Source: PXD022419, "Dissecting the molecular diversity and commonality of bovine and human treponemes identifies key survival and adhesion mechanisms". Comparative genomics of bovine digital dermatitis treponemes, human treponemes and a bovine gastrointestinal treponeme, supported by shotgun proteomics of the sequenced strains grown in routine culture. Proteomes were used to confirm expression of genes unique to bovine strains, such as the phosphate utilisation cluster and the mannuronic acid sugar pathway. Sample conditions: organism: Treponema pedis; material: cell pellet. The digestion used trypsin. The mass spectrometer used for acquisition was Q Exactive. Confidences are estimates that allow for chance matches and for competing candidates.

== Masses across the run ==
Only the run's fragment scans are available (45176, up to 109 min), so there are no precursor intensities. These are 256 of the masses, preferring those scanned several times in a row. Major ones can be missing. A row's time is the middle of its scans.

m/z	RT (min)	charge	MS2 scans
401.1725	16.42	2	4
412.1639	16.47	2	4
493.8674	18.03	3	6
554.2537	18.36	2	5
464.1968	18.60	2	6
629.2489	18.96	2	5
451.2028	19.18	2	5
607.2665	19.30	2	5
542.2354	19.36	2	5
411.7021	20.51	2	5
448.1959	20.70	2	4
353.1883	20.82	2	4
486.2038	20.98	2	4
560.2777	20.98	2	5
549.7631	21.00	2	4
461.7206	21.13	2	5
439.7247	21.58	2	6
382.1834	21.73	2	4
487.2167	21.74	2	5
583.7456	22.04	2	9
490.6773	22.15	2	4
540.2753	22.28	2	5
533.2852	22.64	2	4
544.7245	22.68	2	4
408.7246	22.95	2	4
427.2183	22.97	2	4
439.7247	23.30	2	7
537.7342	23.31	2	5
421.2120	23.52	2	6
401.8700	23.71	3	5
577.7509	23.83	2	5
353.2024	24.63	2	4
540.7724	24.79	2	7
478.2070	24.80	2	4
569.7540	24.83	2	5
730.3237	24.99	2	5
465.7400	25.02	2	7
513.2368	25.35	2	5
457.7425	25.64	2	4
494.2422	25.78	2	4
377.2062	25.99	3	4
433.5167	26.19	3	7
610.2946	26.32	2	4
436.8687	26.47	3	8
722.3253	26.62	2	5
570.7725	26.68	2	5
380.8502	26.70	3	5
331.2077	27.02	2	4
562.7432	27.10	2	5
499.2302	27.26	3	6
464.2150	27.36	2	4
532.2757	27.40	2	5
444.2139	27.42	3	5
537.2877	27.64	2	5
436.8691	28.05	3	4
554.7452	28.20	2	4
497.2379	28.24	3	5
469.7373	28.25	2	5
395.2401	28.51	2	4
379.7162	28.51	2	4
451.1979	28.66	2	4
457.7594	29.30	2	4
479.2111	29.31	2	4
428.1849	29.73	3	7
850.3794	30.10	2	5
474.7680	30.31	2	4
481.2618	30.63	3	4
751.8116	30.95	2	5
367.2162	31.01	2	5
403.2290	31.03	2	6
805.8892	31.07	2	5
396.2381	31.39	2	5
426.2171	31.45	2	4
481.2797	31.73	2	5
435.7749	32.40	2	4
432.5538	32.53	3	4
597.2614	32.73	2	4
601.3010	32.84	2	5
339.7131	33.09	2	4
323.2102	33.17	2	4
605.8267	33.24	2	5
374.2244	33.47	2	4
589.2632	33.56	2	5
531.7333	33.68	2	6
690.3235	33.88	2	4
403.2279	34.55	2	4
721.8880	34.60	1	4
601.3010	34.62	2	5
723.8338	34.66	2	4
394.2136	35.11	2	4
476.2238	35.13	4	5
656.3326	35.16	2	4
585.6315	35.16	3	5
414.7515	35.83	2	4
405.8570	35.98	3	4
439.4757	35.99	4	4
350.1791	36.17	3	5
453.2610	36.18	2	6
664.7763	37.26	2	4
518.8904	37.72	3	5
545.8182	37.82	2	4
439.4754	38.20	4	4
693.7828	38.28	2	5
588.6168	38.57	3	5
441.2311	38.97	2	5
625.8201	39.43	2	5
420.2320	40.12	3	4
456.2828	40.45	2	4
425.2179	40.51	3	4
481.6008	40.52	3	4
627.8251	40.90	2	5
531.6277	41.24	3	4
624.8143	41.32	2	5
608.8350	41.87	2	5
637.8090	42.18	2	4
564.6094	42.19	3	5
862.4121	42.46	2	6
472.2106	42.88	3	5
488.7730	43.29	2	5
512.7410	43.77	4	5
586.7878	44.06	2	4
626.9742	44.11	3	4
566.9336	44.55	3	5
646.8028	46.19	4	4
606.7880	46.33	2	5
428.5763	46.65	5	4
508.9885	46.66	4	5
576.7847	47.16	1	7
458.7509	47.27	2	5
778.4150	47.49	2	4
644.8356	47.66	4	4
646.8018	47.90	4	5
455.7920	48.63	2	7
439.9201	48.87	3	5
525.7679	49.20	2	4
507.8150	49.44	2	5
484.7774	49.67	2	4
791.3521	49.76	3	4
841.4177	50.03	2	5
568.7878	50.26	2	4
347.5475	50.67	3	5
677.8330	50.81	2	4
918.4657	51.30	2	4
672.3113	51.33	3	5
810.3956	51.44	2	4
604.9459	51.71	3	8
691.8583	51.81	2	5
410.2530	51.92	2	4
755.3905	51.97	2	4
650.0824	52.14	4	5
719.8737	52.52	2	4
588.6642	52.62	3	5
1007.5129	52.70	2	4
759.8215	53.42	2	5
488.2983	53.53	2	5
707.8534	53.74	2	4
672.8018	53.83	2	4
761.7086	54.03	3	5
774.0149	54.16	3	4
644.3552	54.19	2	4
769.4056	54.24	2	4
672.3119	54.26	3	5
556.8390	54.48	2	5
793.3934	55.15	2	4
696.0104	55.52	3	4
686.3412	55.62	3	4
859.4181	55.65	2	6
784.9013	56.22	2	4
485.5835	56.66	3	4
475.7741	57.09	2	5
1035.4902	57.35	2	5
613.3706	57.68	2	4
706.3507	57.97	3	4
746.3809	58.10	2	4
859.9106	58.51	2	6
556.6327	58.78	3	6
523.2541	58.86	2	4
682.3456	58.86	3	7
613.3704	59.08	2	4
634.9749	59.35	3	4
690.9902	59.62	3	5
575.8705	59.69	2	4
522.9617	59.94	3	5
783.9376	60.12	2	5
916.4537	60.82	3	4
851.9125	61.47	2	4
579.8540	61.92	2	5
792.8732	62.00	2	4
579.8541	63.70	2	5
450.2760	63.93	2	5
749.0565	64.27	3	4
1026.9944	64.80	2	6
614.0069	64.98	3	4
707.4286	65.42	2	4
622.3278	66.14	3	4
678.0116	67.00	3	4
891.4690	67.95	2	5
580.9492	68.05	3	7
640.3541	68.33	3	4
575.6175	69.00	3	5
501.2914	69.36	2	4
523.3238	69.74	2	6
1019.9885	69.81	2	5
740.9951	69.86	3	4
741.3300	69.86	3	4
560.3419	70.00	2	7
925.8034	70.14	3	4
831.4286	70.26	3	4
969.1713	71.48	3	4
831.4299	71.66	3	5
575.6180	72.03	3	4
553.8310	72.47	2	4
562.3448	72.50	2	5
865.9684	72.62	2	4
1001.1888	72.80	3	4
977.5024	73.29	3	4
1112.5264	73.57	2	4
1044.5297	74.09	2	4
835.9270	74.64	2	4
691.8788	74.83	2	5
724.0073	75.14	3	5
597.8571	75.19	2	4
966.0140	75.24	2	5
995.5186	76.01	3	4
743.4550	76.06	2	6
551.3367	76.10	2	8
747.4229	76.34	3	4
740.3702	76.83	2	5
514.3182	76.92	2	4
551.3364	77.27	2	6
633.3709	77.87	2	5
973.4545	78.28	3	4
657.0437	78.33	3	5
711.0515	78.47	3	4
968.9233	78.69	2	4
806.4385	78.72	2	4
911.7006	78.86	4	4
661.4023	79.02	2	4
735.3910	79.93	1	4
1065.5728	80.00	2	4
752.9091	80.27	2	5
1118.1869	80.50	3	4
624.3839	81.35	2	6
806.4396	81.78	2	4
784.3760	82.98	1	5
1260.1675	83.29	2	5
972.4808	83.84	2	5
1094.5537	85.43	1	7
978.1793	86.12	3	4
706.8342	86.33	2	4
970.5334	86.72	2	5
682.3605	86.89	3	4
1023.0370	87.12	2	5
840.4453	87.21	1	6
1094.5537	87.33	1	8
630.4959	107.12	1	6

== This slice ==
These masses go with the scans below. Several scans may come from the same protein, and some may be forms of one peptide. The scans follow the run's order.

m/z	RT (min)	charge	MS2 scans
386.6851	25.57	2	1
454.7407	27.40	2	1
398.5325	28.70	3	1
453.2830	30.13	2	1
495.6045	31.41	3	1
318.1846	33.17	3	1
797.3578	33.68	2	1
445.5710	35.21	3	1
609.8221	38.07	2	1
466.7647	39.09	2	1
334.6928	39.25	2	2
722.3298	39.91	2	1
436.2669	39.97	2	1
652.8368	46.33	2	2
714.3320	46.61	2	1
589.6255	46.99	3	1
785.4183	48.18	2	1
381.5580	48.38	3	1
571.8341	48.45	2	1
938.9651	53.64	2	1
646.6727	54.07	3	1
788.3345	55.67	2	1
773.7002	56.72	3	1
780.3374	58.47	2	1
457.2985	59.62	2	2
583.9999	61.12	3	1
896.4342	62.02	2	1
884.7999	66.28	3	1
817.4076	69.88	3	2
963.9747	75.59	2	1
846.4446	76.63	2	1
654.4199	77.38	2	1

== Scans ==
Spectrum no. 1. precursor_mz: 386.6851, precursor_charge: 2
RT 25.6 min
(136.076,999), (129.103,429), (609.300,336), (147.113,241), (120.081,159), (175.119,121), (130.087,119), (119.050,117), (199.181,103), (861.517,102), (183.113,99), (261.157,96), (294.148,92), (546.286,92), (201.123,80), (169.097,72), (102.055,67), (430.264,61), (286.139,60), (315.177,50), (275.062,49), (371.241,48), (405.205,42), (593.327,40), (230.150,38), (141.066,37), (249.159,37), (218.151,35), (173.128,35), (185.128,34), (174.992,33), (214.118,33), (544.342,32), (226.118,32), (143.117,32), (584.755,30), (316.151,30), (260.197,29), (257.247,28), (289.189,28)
Fragment ions: no assignments
Putative peptide: unassigned

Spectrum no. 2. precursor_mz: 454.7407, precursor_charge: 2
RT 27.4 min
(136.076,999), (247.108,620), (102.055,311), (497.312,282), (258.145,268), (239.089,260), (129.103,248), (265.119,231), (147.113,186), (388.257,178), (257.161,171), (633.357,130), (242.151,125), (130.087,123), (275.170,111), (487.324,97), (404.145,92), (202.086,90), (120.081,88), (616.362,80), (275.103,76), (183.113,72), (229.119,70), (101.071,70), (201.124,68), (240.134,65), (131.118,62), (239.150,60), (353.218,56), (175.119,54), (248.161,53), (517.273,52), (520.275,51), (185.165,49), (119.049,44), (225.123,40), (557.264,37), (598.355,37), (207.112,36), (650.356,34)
Fragment ions:
- 147.113: y1 +K
- 275.170: y2 +Q
- 388.257: y3 +L
- 487.324: y4 +V
- 616.362: y5 +E
- 129.103: y1-H2O
- 130.087: y1-NH3
- 257.161: y2-H2O
- 258.145: y2-NH3
- 598.355: y5-H2O
- 275.103: b2-H2O
- 404.145: b3-H2O
- 102.055: a1
- 265.119: a2
- 201.124: int. EV-CO
- 229.119: int. EV
- 242.151: int. LQ
- 101.071: Q immonium
- 136.076: Y immonium
Putative peptide: EYEVLQK
Conf.: 0.99
Source protein: C4-type zinc ribbon domain-containing protein (TPE_1782, S6A4A2, Treponema pedis)

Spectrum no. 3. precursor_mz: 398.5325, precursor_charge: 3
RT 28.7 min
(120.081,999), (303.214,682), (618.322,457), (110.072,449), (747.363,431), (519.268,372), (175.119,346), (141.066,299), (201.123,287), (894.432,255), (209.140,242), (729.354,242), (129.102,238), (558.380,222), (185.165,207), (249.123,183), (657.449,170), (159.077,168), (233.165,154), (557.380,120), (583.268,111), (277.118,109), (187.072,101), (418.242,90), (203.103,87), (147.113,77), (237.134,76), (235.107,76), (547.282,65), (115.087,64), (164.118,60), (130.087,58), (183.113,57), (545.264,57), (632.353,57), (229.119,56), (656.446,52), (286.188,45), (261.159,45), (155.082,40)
Fragment ions:
- 175.119: y1 +R
- 303.214: y2 +K
- 418.242: y3 +D
- 547.282: y4 +E
- 618.322: y5 +A
- 747.363: y6 +E
- 894.432: y7 +F
- 187.072: b2 +AD
- 286.188: y2-NH3
- 729.354: y6-H2O
- 159.077: a2
- 201.123: int. DL-CO
- 229.119: int. DL
- 233.165: int. LF-CO
- 249.123: int. FE-CO
- 261.159: int. LF
- 277.118: int. FE
- 120.081: F immonium
Putative peptide: ADLFEAEDKR
Conf.: 0.99
Source protein: C4-type zinc ribbon domain-containing protein (TPE_1782, S6A4A2, Treponema pedis)

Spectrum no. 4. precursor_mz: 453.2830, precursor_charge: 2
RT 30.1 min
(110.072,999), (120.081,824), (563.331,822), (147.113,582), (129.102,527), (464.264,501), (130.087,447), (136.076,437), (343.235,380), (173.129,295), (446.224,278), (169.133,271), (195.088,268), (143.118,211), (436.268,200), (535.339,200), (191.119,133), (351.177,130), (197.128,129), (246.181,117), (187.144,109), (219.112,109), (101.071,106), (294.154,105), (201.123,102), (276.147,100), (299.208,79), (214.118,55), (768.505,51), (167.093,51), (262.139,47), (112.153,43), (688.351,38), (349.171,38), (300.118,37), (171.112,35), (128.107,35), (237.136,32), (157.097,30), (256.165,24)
Fragment ions:
- 147.113: y1 +K
- 246.181: y2 +V
- 343.235: y3 +P
- 768.505: y8
- 195.088: b2 +HG
- 294.154: b3 +V
- 351.177: b4 +G
- 464.264: b5 +I
- 563.331: b6 +V
- 129.102: y1-H2O
- 130.087: y1-NH3
- 276.147: b3-H2O
- 167.093: a2
- 436.268: a5
- 535.339: a6
- 143.118: int. GI-CO
- 157.097: int. GV
- 169.133: int. VP-CO
- 171.112: int. GI
- 197.128: int. VP
- 214.118: int. GVG
- 110.072: H immonium
Putative peptide: HGVGIVPVK
Conf.: 0.99
Source protein: C4-type zinc ribbon domain-containing protein (TPE_1782, S6A4A2, Treponema pedis)

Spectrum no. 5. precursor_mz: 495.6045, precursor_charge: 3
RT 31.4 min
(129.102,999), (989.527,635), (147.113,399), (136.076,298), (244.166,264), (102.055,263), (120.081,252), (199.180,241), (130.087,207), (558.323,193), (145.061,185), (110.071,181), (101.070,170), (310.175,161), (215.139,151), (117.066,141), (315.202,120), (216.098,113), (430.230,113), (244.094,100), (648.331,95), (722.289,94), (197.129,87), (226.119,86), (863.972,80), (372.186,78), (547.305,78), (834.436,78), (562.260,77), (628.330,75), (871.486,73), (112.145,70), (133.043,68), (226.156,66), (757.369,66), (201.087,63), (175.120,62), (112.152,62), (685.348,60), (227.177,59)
Fragment ions:
- 147.113: y1 +K
- 244.166: y2 +P
- 315.202: y3 +A
- 430.230: y4 +D
- 558.323: y5 +K
- 871.486: y8 +AEI
- 372.186: b3 +KNE
- 685.348: b6 +LEA
- 129.102: y1-H2O
- 130.087: y1-NH3
- 226.156: y2-H2O
- 226.119: b2-NH3
- 102.055: E immonium
Putative peptide: KNELEAEIKDAPK
Conf.: 0.99
Source protein: C4-type zinc ribbon domain-containing protein (TPE_1782, S6A4A2, Treponema pedis)

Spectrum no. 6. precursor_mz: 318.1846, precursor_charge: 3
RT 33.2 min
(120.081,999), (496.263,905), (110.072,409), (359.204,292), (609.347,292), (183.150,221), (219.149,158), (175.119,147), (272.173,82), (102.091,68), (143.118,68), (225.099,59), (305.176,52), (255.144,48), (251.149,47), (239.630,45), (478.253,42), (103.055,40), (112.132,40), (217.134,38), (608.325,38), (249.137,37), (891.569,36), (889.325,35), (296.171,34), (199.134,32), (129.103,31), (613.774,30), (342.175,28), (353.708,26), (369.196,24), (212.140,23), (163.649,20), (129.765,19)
Fragment ions:
- 175.119: y1 +R
- 272.173: y2 +P
- 359.204: y3 +S
- 496.263: y4 +H
- 609.347: y5 +L
- 305.176: y5++
- 353.708: y6++ +P
- 255.144: y2-NH3
- 342.175: y3-NH3
- 478.253: y4-H2O
- 239.630: y4-H2O++
- 296.171: y5-H2O++
- 219.149: a2
- 225.099: int. HS
- 251.149: int. LH
- 110.072: H immonium
- 120.081: F immonium
Putative peptide: VFPLHSPR
Conf.: 0.99
Source protein: Large ribosomal subunit protein bL19 (rplS, A0AA87TG97, Treponema medium)

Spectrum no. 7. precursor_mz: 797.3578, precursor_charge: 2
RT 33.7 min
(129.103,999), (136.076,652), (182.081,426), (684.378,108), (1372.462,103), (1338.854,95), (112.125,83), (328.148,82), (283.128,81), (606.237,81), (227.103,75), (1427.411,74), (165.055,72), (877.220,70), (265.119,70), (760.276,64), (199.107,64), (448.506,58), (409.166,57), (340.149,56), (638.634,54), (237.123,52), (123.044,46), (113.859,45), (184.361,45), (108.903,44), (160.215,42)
Fragment ions: no assignments
Putative peptide: no reliable match

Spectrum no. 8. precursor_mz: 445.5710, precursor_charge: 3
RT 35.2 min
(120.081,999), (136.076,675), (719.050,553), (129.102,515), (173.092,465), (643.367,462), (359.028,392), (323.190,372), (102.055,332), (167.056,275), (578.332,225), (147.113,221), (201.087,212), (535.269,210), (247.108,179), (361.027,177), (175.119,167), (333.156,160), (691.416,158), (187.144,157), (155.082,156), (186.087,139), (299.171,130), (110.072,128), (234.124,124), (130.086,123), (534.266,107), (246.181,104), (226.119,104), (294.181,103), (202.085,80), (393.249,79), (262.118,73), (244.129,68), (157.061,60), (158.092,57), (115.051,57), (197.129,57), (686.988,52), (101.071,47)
Fragment ions:
- 147.113: y1 +K
- 246.181: y2 +V
- 393.249: y3 +F
- 197.129: y3++
- 129.102: y1-H2O
- 130.086: y1-NH3
- 187.144: a2
- 102.055: E immonium
- 120.081: F immonium
Putative peptide: TIGNVDVENFVK
Conf.: 0.90
Source protein: Lipoprotein (TPE_1642, S6A8N2, Treponema pedis)

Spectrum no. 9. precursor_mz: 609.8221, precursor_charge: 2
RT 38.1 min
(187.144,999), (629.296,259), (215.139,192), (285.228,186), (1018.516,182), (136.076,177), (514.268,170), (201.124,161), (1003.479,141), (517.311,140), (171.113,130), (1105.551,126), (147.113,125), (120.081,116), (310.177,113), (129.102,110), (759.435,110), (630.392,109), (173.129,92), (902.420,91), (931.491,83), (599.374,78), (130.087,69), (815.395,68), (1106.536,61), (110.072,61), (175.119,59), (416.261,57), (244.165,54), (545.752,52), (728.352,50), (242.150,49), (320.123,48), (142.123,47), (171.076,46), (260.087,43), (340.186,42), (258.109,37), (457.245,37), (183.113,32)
Fragment ions:
- 175.119: y1 +R
- 416.261: y4 +GAL
- 517.311: y5 +T
- 630.392: y6 +L
- 759.435: y7 +E
- 931.491: y9 +GD
- 1018.516: y10 +S
- 1105.551: y11 +S
- 201.124: b2 +LS
- 457.245: y9-H2O++
- 183.113: b2-H2O
- 173.129: a2
- 242.150: int. GAL
- 260.087: int. SGD
Putative peptide: LSSGDELTGALR
Conf.: 0.99
Source protein: a variant or close relative of DNA gyrase subunit A (gyrA, A0AA87NPH2, Treponema medium)

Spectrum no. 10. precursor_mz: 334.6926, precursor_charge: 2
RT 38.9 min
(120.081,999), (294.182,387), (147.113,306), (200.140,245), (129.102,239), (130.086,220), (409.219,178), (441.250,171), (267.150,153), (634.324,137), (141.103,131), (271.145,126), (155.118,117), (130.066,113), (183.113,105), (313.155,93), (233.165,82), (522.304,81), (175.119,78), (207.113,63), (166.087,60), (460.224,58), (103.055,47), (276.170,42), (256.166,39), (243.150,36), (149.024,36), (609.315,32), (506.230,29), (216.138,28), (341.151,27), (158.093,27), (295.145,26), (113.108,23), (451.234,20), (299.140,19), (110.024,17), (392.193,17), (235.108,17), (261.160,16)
Fragment ions: no assignments
Putative peptide: unknown

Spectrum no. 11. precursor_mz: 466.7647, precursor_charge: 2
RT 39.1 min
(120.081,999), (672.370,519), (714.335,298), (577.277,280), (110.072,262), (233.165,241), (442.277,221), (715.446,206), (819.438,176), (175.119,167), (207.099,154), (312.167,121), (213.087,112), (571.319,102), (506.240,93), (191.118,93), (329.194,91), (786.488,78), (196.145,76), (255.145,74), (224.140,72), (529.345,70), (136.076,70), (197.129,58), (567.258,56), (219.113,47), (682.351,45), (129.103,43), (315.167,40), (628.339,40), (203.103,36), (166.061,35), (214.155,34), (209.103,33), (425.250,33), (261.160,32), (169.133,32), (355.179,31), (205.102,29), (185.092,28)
Fragment ions:
- 175.119: y1 +R
- 329.194: y3 +GP
- 442.277: y4 +I
- 571.319: y5 +E
- 672.370: y6 +T
- 819.438: y7 +F
- 261.160: b2 +LF
- 255.145: y2-NH3
- 312.167: y3-NH3
- 425.250: y4-NH3
- 233.165: a2
- 120.081: F immonium
Putative peptide: LFTEIGPR
Conf.: 0.99
Source protein: a variant or close relative of Large ribosomal subunit protein bL17 (rplQ, A0AA87TFS5, Treponema medium)

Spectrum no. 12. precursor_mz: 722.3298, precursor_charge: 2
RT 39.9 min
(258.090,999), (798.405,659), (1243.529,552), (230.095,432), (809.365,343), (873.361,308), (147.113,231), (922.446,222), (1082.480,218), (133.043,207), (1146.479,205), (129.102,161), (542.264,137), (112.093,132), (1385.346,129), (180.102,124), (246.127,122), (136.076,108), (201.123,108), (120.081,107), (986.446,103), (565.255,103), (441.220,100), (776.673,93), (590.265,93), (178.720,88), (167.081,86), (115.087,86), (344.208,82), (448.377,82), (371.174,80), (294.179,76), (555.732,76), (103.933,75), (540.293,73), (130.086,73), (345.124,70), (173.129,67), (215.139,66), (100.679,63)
Fragment ions:
- 147.113: y1 +K
- 294.179: y2 +F
- 441.220: y3 +M[+15.9949]
- 542.264: y4 +T
- 873.361: y7 +SDE
- 986.446: y8 +L
- 1146.479: y9 +C[+57.0215]
- 1243.529: y10 +P
- 201.123: b2 +LS
- 129.102: y1-H2O
- 130.086: y1-NH3
- 809.365: y7-CH4SO
- 922.446: y8-CH4SO
- 1082.480: y9-CH4SO
- 173.129: a2
- 345.124: int. SPC[+57.0215]
- 371.174: int. PC[+57.0215]L
- 120.081: F immonium
- 133.043: C(cam) immonium
Putative peptide: LSPC[+57.0215]LSDETM[+15.9949]FK
Conf.: 0.99
Source protein: C4-type zinc ribbon domain-containing protein (TPE_1782, S6A4A2, Treponema pedis)

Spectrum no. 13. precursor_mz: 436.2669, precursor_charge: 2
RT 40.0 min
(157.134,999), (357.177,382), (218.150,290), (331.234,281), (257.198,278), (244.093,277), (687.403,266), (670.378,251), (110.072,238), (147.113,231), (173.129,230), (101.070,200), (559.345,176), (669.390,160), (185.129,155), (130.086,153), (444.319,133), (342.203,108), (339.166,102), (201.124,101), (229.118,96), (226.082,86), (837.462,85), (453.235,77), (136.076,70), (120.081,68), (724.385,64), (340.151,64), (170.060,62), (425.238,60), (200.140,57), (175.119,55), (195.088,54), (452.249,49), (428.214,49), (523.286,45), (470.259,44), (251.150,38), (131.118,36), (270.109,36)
Fragment ions:
- 147.113: y1 +K
- 218.150: y2 +A
- 331.234: y3 +L
- 444.319: y4 +I
- 559.345: y5 +D
- 687.403: y6 +Q
- 185.129: b2 +AL
- 428.214: b4 +QD
- 130.086: y1-NH3
- 200.140: y2-H2O
- 201.124: y2-NH3
- 669.390: y6-H2O
- 670.378: y6-NH3
- 523.286: b5-H2O
- 157.134: a2
- 229.118: int. DI
- 244.093: int. QD
- 342.203: int. DIL
- 357.177: int. LQD
- 470.259: int. LQDI
- 101.070: Q immonium
Putative peptide: ALQDILAK
Conf.: 0.99
Source protein: C4-type zinc ribbon domain-containing protein (TPE_1782, S6A4A2, Treponema pedis)

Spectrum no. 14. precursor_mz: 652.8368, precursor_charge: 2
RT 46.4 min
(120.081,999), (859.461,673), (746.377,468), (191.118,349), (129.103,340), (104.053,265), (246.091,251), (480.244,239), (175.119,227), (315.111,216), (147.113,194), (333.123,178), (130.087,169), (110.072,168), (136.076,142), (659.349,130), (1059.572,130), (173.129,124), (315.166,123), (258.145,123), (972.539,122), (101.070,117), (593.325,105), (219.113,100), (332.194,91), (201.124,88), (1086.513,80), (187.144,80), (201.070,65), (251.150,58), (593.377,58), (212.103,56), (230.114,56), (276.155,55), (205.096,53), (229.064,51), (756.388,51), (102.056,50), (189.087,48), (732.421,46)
Fragment ions:
- 175.119: y1 +R
- 659.349: y6
- 746.377: y7 +S
- 859.461: y8 +L
- 972.539: y9 +I
- 1059.572: y10 +S
- 246.091: b2 +MN
- 333.123: b3 +S
- 229.064: b2-NH3
- 315.111: b3-H2O
- 258.145: int. LSG
- 315.166: int. NSI
- 101.070: Q immonium
- 104.053: M immonium
Putative peptide: MNSILSGLQADR
Conf.: 0.99
Source protein: Adenylosuccinate lyase (TPE_1779, S6A0M5, Treponema pedis)
Likely interfering peptide: AFSENYLGFEK (2+), giving y1 147.113, b2 219.113, y2 276.155, y4 480.244, y5 593.325, y6 756.388, y9 1086.513

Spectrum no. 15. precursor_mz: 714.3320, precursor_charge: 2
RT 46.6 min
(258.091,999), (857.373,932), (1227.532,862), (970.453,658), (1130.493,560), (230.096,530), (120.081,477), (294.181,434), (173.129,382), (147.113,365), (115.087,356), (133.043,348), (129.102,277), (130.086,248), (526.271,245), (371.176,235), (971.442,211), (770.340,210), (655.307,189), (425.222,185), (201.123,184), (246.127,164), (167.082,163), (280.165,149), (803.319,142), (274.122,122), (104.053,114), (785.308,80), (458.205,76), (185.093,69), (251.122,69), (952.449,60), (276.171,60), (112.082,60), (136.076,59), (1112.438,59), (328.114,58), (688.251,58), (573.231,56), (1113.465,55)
Compared with scan 12, the neutral mass is about 16.00 Da lighter. Recurring here: scan 12's b2, y1 and y2. Shifted by that mass: that scan's y3 to 425.222, y4 to 526.271, y7 to 857.373, y8 to 970.453, y9 to 1130.493.
Fragment ions:
- 147.113: y1 +K
- 294.181: y2 +F
- 425.222: y3 +M
- 526.271: y4 +T
- 655.307: y5 +E
- 770.340: y6 +D
- 857.373: y7 +S
- 970.453: y8 +L
- 1130.493: y9 +C[+57.0215]
- 1227.532: y10 +P
- 201.123: b2 +LS
- 458.205: b4 +PC[+57.0215]
- 129.102: y1-H2O
- 130.086: y1-NH3
- 276.171: y2-H2O
- 952.449: y8-H2O
- 1113.465: y9-NH3
- 280.165: b3-H2O
- 173.129: a2
- 167.082: int. SP-H2O
- 185.093: int. SP
- 230.096: int. PC[+57.0215]-CO
- 246.127: int. C[+57.0215]L-CO
- 258.091: int. PC[+57.0215]
- 274.122: int. C[+57.0215]L
- 371.176: int. PC[+57.0215]L
- 573.231: int. PC[+57.0215]LSD
- 104.053: M immonium
- 120.081: F immonium
- 133.043: C(cam) immonium
Putative peptide: LSPC[+57.0215]LSDETMFK
Conf.: 0.99
Source protein: C4-type zinc ribbon domain-containing protein (TPE_1782, S6A4A2, Treponema pedis)

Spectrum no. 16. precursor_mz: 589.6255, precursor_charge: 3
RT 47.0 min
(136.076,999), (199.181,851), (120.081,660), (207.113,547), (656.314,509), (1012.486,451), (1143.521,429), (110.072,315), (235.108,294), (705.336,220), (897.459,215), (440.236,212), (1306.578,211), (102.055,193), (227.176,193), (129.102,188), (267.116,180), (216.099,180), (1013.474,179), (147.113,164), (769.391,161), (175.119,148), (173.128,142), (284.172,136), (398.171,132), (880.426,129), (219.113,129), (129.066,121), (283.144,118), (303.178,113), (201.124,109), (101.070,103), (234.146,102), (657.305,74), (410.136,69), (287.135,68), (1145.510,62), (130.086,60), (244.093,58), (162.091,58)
Fragment ions:
- 175.119: y1 +R
- 303.178: y2 +Q
- 440.236: y3 +H
- 656.314: y5 +SE
- 769.391: y6 +I
- 897.459: y7 +Q
- 1012.486: y8 +D
- 1143.521: y9 +M
- 1306.578: y10 +Y
- 227.176: b2 +II
- 880.426: y7-NH3
- 199.181: a2
- 173.128: int. IS-CO
- 201.124: int. IS
- 207.113: int. SF-CO
- 216.099: int. DQ-CO
- 235.108: int. SF
- 244.093: int. DQ
- 398.171: int. SFY
- 410.136: int. YMD
- 101.070: Q immonium
- 102.055: E immonium
- 110.072: H immonium
- 120.081: F immonium
- 136.076: Y immonium
Putative peptide: IISFYMDQISEHQR
Conf.: 0.99
Source protein: Adenylosuccinate lyase (TPE_1779, S6A0M5, Treponema pedis)

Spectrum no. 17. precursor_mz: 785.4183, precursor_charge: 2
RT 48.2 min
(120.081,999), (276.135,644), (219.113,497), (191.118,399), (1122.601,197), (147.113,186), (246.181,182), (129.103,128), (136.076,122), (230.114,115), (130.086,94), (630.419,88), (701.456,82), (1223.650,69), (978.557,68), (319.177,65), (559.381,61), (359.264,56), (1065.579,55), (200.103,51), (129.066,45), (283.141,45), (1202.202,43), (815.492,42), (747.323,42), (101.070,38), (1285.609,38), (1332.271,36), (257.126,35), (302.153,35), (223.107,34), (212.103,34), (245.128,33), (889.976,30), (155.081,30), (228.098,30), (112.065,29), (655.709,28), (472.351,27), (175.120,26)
Fragment ions:
- 147.113: y1 +K
- 246.181: y2 +V
- 359.264: y3 +I
- 472.351: y4 +L
- 559.381: y5 +S
- 630.419: y6 +A
- 701.456: y7 +A
- 815.492: y8 +N
- 978.557: y9 +Y
- 1065.579: y10 +S
- 1122.601: y11 +G
- 1223.650: y12 +T
- 219.113: b2 +FA
- 276.135: b3 +G
- 129.103: y1-H2O
- 130.086: y1-NH3
- 191.118: a2
- 101.070: int. AG-CO
- 129.066: int. AG
- 200.103: int. AGA
- 212.103: int. GAT-H2O
- 230.114: int. GAT
- 257.126: int. NAA
- 120.081: F immonium
- 136.076: Y immonium
Putative peptide: FAGATGSYNAASLIVK
Conf.: 0.99
Source protein: Adenylosuccinate lyase (TPE_1779, S6A0M5, Treponema pedis)

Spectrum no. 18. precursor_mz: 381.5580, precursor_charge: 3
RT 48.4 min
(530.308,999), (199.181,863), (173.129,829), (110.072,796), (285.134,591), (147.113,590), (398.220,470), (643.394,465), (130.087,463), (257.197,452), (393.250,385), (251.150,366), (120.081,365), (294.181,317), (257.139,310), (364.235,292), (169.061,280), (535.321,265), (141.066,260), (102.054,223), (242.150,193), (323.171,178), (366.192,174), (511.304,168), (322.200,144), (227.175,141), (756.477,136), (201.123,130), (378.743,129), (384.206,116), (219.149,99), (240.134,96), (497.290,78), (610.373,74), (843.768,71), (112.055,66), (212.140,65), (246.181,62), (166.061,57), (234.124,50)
Fragment ions:
- 147.113: y1 +K
- 246.181: y2 +V
- 393.250: y3 +F
- 530.308: y4 +H
- 643.394: y5 +L
- 322.200: y5++
- 756.477: y6 +L
- 378.743: y6++
- 130.087: y1-NH3
- 169.061: b2-H2O
- 102.054: a1
- 173.129: int. SL-CO
- 199.181: int. LL-CO
- 201.123: int. SL
- 227.175: int. LL
- 251.150: int. LH
- 257.139: int. HF-CO
- 285.134: int. HF
- 364.235: int. LLH
- 384.206: int. HFV
- 398.220: int. LHF
- 497.290: int. LHFV
- 511.304: int. LLHF
- 110.072: H immonium
- 120.081: F immonium
Putative peptide: EGSLLLHFVK
Conf.: 0.99
Source protein: DUF306 domain-containing protein (TPE_1464, S6A8J9, Treponema pedis)

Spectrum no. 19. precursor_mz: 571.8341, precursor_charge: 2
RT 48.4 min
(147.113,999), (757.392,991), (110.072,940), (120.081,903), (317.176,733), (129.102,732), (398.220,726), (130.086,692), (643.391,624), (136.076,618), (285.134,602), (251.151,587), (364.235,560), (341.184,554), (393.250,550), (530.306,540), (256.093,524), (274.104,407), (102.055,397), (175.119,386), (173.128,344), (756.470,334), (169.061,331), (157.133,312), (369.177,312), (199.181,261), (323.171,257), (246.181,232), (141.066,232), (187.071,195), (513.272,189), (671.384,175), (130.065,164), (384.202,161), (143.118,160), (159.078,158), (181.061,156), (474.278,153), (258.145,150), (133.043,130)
Same neutral mass as scan 18, at another charge and at about the same time. Recurring here: scan 18's y1, y2, y3, y4, y5 and y6.
Fragment ions:
- 147.113: y1 +K
- 246.181: y2 +V
- 393.250: y3 +F
- 530.306: y4 +H
- 643.391: y5 +L
- 756.470: y6 +L
- 187.071: b2 +EG
- 274.104: b3 +S
- 129.102: y1-H2O
- 130.086: y1-NH3
- 169.061: b2-H2O
- 256.093: b3-H2O
- 369.177: b4-H2O
- 102.055: a1
- 159.078: a2
- 251.151: int. LH
- 258.145: int. GSL
- 285.134: int. HF
- 364.235: int. LLH
- 384.202: int. HFV
- 398.220: int. LHF
- 110.072: H immonium
- 120.081: F immonium
Putative peptide: EGSLLLHFVK
Conf.: 0.99
Source protein: DUF306 domain-containing protein (TPE_1464, S6A8J9, Treponema pedis)

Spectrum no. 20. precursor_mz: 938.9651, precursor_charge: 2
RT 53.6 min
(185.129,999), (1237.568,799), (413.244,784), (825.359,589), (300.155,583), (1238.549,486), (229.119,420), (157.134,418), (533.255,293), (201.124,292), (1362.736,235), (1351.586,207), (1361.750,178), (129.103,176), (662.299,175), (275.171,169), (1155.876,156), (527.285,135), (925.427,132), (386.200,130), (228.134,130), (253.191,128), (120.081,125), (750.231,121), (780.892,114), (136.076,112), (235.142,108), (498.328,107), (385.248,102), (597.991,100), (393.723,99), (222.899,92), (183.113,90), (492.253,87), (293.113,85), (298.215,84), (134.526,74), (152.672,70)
Fragment ions:
- 275.171: y2 +QK
- 533.255: y4 +EE
- 662.299: y5 +E
- 825.359: y6 +Y
- 1237.568: y10
- 1351.586: y11 +N
- 185.129: b2 +IA
- 298.215: b3 +L
- 413.244: b4 +D
- 129.103: y1-H2O
- 386.200: y3-H2O
- 157.134: a2
- 201.124: int. LD-CO
- 228.134: int. IN
- 229.119: int. LD
- 293.113: int. YE
- 300.155: int. ALD
- 136.076: Y immonium
Putative peptide: IALDINPSEVYEEEQK
Conf.: 0.99
Source protein: Adenylosuccinate lyase (TPE_1779, S6A0M5, Treponema pedis)

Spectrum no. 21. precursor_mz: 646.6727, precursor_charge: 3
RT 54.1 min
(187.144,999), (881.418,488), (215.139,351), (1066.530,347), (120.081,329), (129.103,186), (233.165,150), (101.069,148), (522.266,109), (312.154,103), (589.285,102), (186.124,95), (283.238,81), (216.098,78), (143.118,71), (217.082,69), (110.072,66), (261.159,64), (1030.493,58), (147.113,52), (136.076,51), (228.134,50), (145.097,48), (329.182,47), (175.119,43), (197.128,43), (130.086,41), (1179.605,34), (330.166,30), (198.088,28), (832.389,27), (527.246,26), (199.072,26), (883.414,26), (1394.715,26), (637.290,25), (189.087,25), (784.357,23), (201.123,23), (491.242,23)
Fragment ions:
- 175.119: y1 +R
- 522.266: y4 +EAF
- 637.290: y5 +D
- 784.357: y6 +F
- 881.418: y7 +P
- 1066.530: y9 +GK
- 1179.605: y10 +I
- 1394.715: y12 +NT
- 215.139: b2 +TI
- 330.166: b3 +D
- 197.128: b2-H2O
- 312.154: b3-H2O
- 187.144: a2
- 186.124: int. GK
- 189.087: int. DT-CO
- 198.088: int. NT-H2O
- 199.072: int. DT-H2O
- 216.098: int. NT
- 217.082: int. DT
- 228.134: int. LN
- 329.182: int. TLN
- 120.081: F immonium
Putative peptide: TIDTLNTIGKPFDEAFR
Conf.: 0.99
Source protein: DUF306 domain-containing protein (TPE_1464, S6A8J9, Treponema pedis)

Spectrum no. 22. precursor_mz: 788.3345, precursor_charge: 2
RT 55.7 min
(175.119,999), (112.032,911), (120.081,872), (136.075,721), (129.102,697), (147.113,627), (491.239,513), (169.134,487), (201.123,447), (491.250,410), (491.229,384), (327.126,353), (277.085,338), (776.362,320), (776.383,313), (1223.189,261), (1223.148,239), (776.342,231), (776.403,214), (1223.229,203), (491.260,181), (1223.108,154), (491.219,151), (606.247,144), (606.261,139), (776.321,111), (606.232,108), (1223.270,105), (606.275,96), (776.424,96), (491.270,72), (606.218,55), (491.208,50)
Fragment ions:
- 175.119: y1 +R
- 491.239: y4 +ANM
- 606.261: y5 +D
- 277.085: b2 +M[+15.9949]E
- 120.081: F immonium
Putative peptide: M[+15.9949]EDNFFGLDANMR
Conf.: 0.90
Source protein: DUF306 domain-containing protein (TPE_1464, S6A8J9, Treponema pedis)

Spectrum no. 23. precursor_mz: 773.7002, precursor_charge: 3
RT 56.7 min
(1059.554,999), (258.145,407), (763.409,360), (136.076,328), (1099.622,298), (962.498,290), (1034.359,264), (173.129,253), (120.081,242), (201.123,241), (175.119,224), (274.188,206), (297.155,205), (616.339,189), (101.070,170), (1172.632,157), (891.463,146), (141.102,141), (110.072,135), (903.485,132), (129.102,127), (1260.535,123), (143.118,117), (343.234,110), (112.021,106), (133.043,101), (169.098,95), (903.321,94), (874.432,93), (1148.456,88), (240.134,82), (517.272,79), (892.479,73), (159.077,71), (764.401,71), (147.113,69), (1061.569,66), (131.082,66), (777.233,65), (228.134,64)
Fragment ions:
- 175.119: y1 +R
- 274.188: y2 +V
- 517.272: y4 +NE
- 616.339: y5 +V
- 763.409: y6 +F
- 891.463: y7 +Q
- 962.498: y8 +A
- 1059.554: y9 +P
- 1172.632: y10 +L
- 159.077: b2 +GT
- 258.145: b3 +V
- 903.321: b8
- 1034.359: b9 +M
- 1260.535: b11 +IL
- 874.432: y7-NH3
- 240.134: b3-H2O
- 131.082: a2
- 141.102: int. PA-CO
- 169.098: int. PA
- 173.129: int. TV-CO
- 201.123: int. TV
- 297.155: int. PAQ
- 101.070: Q immonium
- 110.072: H immonium
- 120.081: F immonium
- 133.043: C(cam) immonium
Putative peptide: GTVC[+57.0215]MGC[+57.0215]HMILPAQFVNEVR
Conf.: 0.99
Source protein: C4-type zinc ribbon domain-containing protein (TPE_1782, S6A4A2, Treponema pedis)

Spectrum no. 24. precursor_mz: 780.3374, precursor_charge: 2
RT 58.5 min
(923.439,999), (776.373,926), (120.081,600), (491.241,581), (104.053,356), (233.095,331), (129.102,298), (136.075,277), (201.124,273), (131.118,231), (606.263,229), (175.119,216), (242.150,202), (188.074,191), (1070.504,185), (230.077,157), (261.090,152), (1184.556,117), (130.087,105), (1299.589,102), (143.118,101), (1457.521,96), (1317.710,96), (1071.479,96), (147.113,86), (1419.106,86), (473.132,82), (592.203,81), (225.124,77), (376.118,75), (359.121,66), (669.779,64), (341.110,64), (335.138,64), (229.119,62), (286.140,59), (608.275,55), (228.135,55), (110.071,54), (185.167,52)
Against scan 22, this peptide measures about 15.99 Da lighter. Recurring here: that scan's y1, y4 and y5. Shifted by that mass: that scan's b2 to 261.090.
Fragment ions:
- 175.119: y1 +R
- 491.241: y4 +ANM
- 606.263: y5 +D
- 776.373: y7 +GL
- 923.439: y8 +F
- 1070.504: y9 +F
- 1184.556: y10 +N
- 1299.589: y11 +D
- 261.090: b2 +ME
- 376.118: b3 +D
- 473.132: b4-NH3
- 233.095: a2
- 201.124: int. LD-CO
- 229.119: int. LD
- 230.077: int. DN
- 286.140: int. GLD
- 341.110: int. EDN-H2O
- 359.121: int. EDN
- 104.053: M immonium
- 120.081: F immonium
Putative peptide: MEDNFFGLDANMR
Conf.: 0.99
Source protein: DUF306 domain-containing protein (TPE_1464, S6A8J9, Treponema pedis)

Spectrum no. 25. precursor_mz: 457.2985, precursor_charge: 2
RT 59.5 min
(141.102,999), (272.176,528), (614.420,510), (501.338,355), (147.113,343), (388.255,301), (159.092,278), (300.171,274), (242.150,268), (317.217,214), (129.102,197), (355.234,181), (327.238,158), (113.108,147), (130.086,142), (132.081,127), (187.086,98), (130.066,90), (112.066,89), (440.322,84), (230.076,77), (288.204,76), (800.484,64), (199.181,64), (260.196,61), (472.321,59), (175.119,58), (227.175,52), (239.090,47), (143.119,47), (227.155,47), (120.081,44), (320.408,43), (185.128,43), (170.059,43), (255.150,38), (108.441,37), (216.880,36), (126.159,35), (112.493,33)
Fragment ions:
- 147.113: y1 +K
- 260.196: y2 +L
- 317.217: y3 +G
- 388.255: y4 +A
- 501.338: y5 +L
- 614.420: y6 +I
- 300.171: b2 +IW
- 129.102: y1-H2O
- 130.086: y1-NH3
- 272.176: a2
- 185.128: int. LA
- 199.181: int. IL-CO
- 227.175: int. IL
- 242.150: int. LAG
- 355.234: int. ILAG
- 159.092: W immonium
Putative peptide: IWILAGLK
Conf.: 0.99
Source protein: DUF306 domain-containing protein (TPE_1464, S6A8J9, Treponema pedis)

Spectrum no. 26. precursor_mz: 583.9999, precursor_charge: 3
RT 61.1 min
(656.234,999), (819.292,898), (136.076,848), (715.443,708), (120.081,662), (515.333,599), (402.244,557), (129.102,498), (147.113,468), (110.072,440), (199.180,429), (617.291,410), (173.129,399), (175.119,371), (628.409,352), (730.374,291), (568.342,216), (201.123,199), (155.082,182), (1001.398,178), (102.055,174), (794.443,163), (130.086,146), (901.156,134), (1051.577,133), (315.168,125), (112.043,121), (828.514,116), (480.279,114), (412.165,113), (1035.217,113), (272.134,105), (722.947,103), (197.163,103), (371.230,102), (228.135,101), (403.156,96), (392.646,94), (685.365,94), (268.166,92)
Fragment ions:
- 147.113: y1 +K
- 480.279: y4 +GYI
- 794.443: y7 +SNL
- 617.291: b5
- 730.374: b6 +I
- 129.102: y1-H2O
- 130.086: y1-NH3
- 102.055: E immonium
- 136.076: Y immonium
Putative peptide: KEEMVILISNLGYIK
Conf.: 0.85
Also possible: another sequence or form (0.15)
Source protein: a variant or close relative of DNA gyrase subunit A (gyrA, A0AA87NPH2, Treponema medium)

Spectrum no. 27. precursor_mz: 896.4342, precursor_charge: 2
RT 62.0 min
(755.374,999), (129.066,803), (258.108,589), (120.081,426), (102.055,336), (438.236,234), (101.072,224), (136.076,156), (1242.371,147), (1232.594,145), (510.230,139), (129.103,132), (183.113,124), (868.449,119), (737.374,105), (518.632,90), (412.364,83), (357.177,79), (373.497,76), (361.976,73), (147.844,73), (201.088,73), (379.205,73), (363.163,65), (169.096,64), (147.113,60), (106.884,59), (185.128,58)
Fragment ions:
- 147.113: y1 +K
- 438.236: y4 +GYA
- 755.374: y7 +PGY
- 868.449: y8 +L
- 129.066: b2 +GA
- 258.108: b3 +E
- 357.177: b4 +V
- 129.103: y1-H2O
- 101.072: a2
- 201.088: int. AE
- 102.055: E immonium
- 120.081: F immonium
- 136.076: Y immonium
Putative peptide: GAEVFGFTDLPGYGYAK
Conf.: 0.90
Source protein: Probable GTP-binding protein EngB (engB, S5ZST1, Treponema pedis)

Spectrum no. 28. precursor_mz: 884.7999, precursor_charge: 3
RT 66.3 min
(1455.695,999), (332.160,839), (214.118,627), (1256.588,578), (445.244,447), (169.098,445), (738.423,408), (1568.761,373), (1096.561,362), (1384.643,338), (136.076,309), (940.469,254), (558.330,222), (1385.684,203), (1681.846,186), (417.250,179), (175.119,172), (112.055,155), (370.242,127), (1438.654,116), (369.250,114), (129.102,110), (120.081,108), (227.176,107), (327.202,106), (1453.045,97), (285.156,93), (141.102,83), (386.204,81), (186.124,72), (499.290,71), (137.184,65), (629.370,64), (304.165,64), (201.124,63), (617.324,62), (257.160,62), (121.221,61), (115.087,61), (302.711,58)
Fragment ions:
- 175.119: y1 +R
- 738.423: y6
- 940.469: y8 +SD
- 1096.561: y10 +GV
- 1256.588: y11 +C[+57.0215]
- 1384.643: y12 +Q
- 1455.695: y13 +A
- 1568.761: y14 +L
- 1681.846: y15 +L
- 214.118: b3 +GGV
- 327.202: b4 +L
- 257.160: y4-NH3++
- 1438.654: y13-NH3
- 186.124: a3
- 136.076: Y immonium
Putative peptide: GGVLAEPAYILLAQC[+57.0215]GVSDAHEIIR
Conf.: 0.90
Source protein: Adenylosuccinate lyase (TPE_1779, S6A0M5, Treponema pedis)

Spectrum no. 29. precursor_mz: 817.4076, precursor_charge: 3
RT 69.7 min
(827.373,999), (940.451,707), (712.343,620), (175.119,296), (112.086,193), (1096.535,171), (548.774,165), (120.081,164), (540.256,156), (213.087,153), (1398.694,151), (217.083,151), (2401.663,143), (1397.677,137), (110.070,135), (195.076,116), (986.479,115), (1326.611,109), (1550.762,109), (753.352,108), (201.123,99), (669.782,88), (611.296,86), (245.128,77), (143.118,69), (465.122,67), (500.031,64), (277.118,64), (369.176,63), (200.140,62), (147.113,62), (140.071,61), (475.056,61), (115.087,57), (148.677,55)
Fragment ions:
- 175.119: y1 +R
- 540.256: y4 +FSM
- 611.296: y5 +A
- 712.343: y6 +T
- 827.373: y7 +D
- 940.451: y8 +L
- 1326.611: y12
- 1397.677: b14
- 213.087: b2-H2O
- 217.083: int. DT
- 245.128: int. PF
- 110.070: H immonium
- 112.086: R-NH3 immonium
- 120.081: F immonium
Putative peptide: ETAPFVHLGATSADILDTAFSMR
Conf.: 0.90
Source protein: Adenylosuccinate lyase (TPE_1779, S6A0M5, Treponema pedis)

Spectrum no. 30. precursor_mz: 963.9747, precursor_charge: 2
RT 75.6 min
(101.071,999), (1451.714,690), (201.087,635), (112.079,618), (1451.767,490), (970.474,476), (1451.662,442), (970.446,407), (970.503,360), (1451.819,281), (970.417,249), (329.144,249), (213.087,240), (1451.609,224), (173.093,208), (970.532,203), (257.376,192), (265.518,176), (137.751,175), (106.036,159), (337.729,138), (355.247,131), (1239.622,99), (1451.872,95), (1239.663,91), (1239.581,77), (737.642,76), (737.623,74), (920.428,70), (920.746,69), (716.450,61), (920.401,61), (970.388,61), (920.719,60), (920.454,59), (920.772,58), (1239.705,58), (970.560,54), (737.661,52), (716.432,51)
Fragment ions:
- 970.474: y8
- 1239.663: y11 +LGV
- 1451.714: y13 +PD
- 201.087: b2 +AE
- 329.144: b3 +Q
- 173.093: a2
- 101.071: Q immonium
Putative peptide: AEQFPDLGVPEFAFFGR
Conf.: 0.90
Source protein: Probable GTP-binding protein EngB (engB, S5ZST1, Treponema pedis)

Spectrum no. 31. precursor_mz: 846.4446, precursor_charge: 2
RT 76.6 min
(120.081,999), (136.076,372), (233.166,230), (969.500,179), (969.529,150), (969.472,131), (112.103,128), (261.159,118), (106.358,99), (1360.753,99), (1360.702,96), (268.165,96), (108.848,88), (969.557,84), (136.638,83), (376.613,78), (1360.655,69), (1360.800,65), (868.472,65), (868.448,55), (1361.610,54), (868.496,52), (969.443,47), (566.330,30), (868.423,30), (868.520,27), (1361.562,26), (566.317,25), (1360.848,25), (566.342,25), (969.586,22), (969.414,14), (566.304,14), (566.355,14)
Fragment ions:
- 868.472: y8
- 969.529: y9 +T
- 1360.702: y12 +DYL
- 261.159: b2 +FI
- 233.166: a2
- 120.081: F immonium
- 136.076: Y immonium
Putative peptide: FIADYLTGFGLAFTR
Conf.: 0.90
Source protein: Adenylosuccinate lyase (TPE_1779, S6A0M5, Treponema pedis)

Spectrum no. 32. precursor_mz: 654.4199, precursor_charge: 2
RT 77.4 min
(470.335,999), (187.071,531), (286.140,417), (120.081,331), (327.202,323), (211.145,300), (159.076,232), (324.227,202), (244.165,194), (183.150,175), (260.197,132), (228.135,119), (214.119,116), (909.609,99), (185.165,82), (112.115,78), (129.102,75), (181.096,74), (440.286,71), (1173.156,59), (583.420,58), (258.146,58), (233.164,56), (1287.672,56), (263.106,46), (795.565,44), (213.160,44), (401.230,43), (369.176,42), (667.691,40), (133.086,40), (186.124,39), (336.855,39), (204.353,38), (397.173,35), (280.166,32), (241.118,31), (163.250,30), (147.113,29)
Fragment ions:
- 147.113: y1 +K
- 260.197: y2 +L
- 470.335: y4 +PL
- 583.420: y5 +I
- 795.565: y7 +VL
- 909.609: y8 +N
- 187.071: b2 +DA
- 286.140: b3 +V
- 129.102: y1-H2O
- 159.076: a2
- 258.146: a3
- 183.150: int. IP-CO
- 185.165: int. VI-CO
- 186.124: int. NV-CO
- 211.145: int. IP
- 213.160: int. VI
- 214.119: int. NV
- 228.135: int. IN
- 324.227: int. LIP
- 327.202: int. VIN
- 440.286: int. INVL
Putative peptide: DAVINVLIPLLK
Conf.: 0.99
Source protein: Adenylosuccinate lyase (TPE_1779, S6A0M5, Treponema pedis)

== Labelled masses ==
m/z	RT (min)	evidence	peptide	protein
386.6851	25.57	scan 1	not assigned	-
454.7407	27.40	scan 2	EYEVLQK	C4-type zinc ribbon domain-containing protein (S6A4A2)
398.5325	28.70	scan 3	ADLFEAEDKR	C4-type zinc ribbon domain-containing protein (S6A4A2)
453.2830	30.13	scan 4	HGVGIVPVK	C4-type zinc ribbon domain-containing protein (S6A4A2)
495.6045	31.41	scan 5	KNELEAEIKDAPK	C4-type zinc ribbon domain-containing protein (S6A4A2)
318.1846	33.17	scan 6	VFPLHSPR	rplS
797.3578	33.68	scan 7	not assigned	-
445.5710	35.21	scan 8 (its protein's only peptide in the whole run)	TIGNVDVENFVK	Lipoprotein (S6A8N2) (rests on one peptide)
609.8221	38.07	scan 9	LSSGDELTGALR	a variant or close relative of gyrA
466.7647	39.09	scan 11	LFTEIGPR	a variant or close relative of rplQ
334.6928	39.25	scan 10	not assigned	-
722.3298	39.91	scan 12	LSPC[+57.0215]LSDETM[+15.9949]FK	C4-type zinc ribbon domain-containing protein (S6A4A2)
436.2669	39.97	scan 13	ALQDILAK	C4-type zinc ribbon domain-containing protein (S6A4A2)
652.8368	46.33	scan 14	MNSILSGLQADR	Adenylosuccinate lyase (S6A0M5)
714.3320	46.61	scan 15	LSPC[+57.0215]LSDETMFK	C4-type zinc ribbon domain-containing protein (S6A4A2)
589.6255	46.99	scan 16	IISFYMDQISEHQR	Adenylosuccinate lyase (S6A0M5)
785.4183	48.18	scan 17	FAGATGSYNAASLIVK	Adenylosuccinate lyase (S6A0M5)
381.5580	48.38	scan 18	EGSLLLHFVK	DUF306 domain-containing protein (S6A8J9)
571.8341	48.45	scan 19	EGSLLLHFVK	DUF306 domain-containing protein (S6A8J9)
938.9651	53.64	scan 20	IALDINPSEVYEEEQK	Adenylosuccinate lyase (S6A0M5)
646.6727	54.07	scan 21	TIDTLNTIGKPFDEAFR	DUF306 domain-containing protein (S6A8J9)
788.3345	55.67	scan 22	M[+15.9949]EDNFFGLDANMR	DUF306 domain-containing protein (S6A8J9)
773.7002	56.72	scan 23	GTVC[+57.0215]MGC[+57.0215]HMILPAQFVNEVR	C4-type zinc ribbon domain-containing protein (S6A4A2)
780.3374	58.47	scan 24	MEDNFFGLDANMR	DUF306 domain-containing protein (S6A8J9)
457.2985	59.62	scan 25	IWILAGLK	DUF306 domain-containing protein (S6A8J9)
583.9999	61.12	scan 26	KEEMVILISNLGYIK	a variant or close relative of gyrA
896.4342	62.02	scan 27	GAEVFGFTDLPGYGYAK	engB
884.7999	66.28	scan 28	GGVLAEPAYILLAQC[+57.0215]GVSDAHEIIR	Adenylosuccinate lyase (S6A0M5)
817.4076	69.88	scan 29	ETAPFVHLGATSADILDTAFSMR	Adenylosuccinate lyase (S6A0M5)
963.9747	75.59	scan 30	AEQFPDLGVPEFAFFGR	engB
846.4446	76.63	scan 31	FIADYLTGFGLAFTR	Adenylosuccinate lyase (S6A0M5)
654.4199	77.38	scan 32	DAVINVLIPLLK	Adenylosuccinate lyase (S6A0M5)

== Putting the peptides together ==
- Scans 2, 3, 4, 5, 12, 13, 15 and 23: 7 peptides of C4-type zinc ribbon domain-containing protein (TPE_1782, S6A4A2, Treponema pedis). These scans cover residues 11-31, 66-75, 90-96, 168-179 and 188-216 of its 274 residues.
- Scans 9 and 26: 2 peptides of DNA gyrase subunit A (gyrA, A0AA87NPH2, Treponema medium) or of its close relatives.
- Scans 14, 16, 17, 20, 28, 29, 31 and 32: 8 peptides of Adenylosuccinate lyase (TPE_1779, S6A0M5, Treponema pedis). These scans cover residues 76-91, 110-132, 135-146, 207-222, 321-334, 344-370 and 386-410 of its 478 residues.
- Scans 18, 19, 21, 22, 24 and 25: 4 peptides of DUF306 domain-containing protein (TPE_1464, S6A8J9, Treponema pedis). These scans cover residues 56-76, 123-139 and 161-170 of its 171 residues.
- Scans 27 and 30: 2 peptides of Probable GTP-binding protein EngB (engB, S5ZST1, Treponema pedis). These scans cover residues 15-31 and 83-99 of its 211 residues.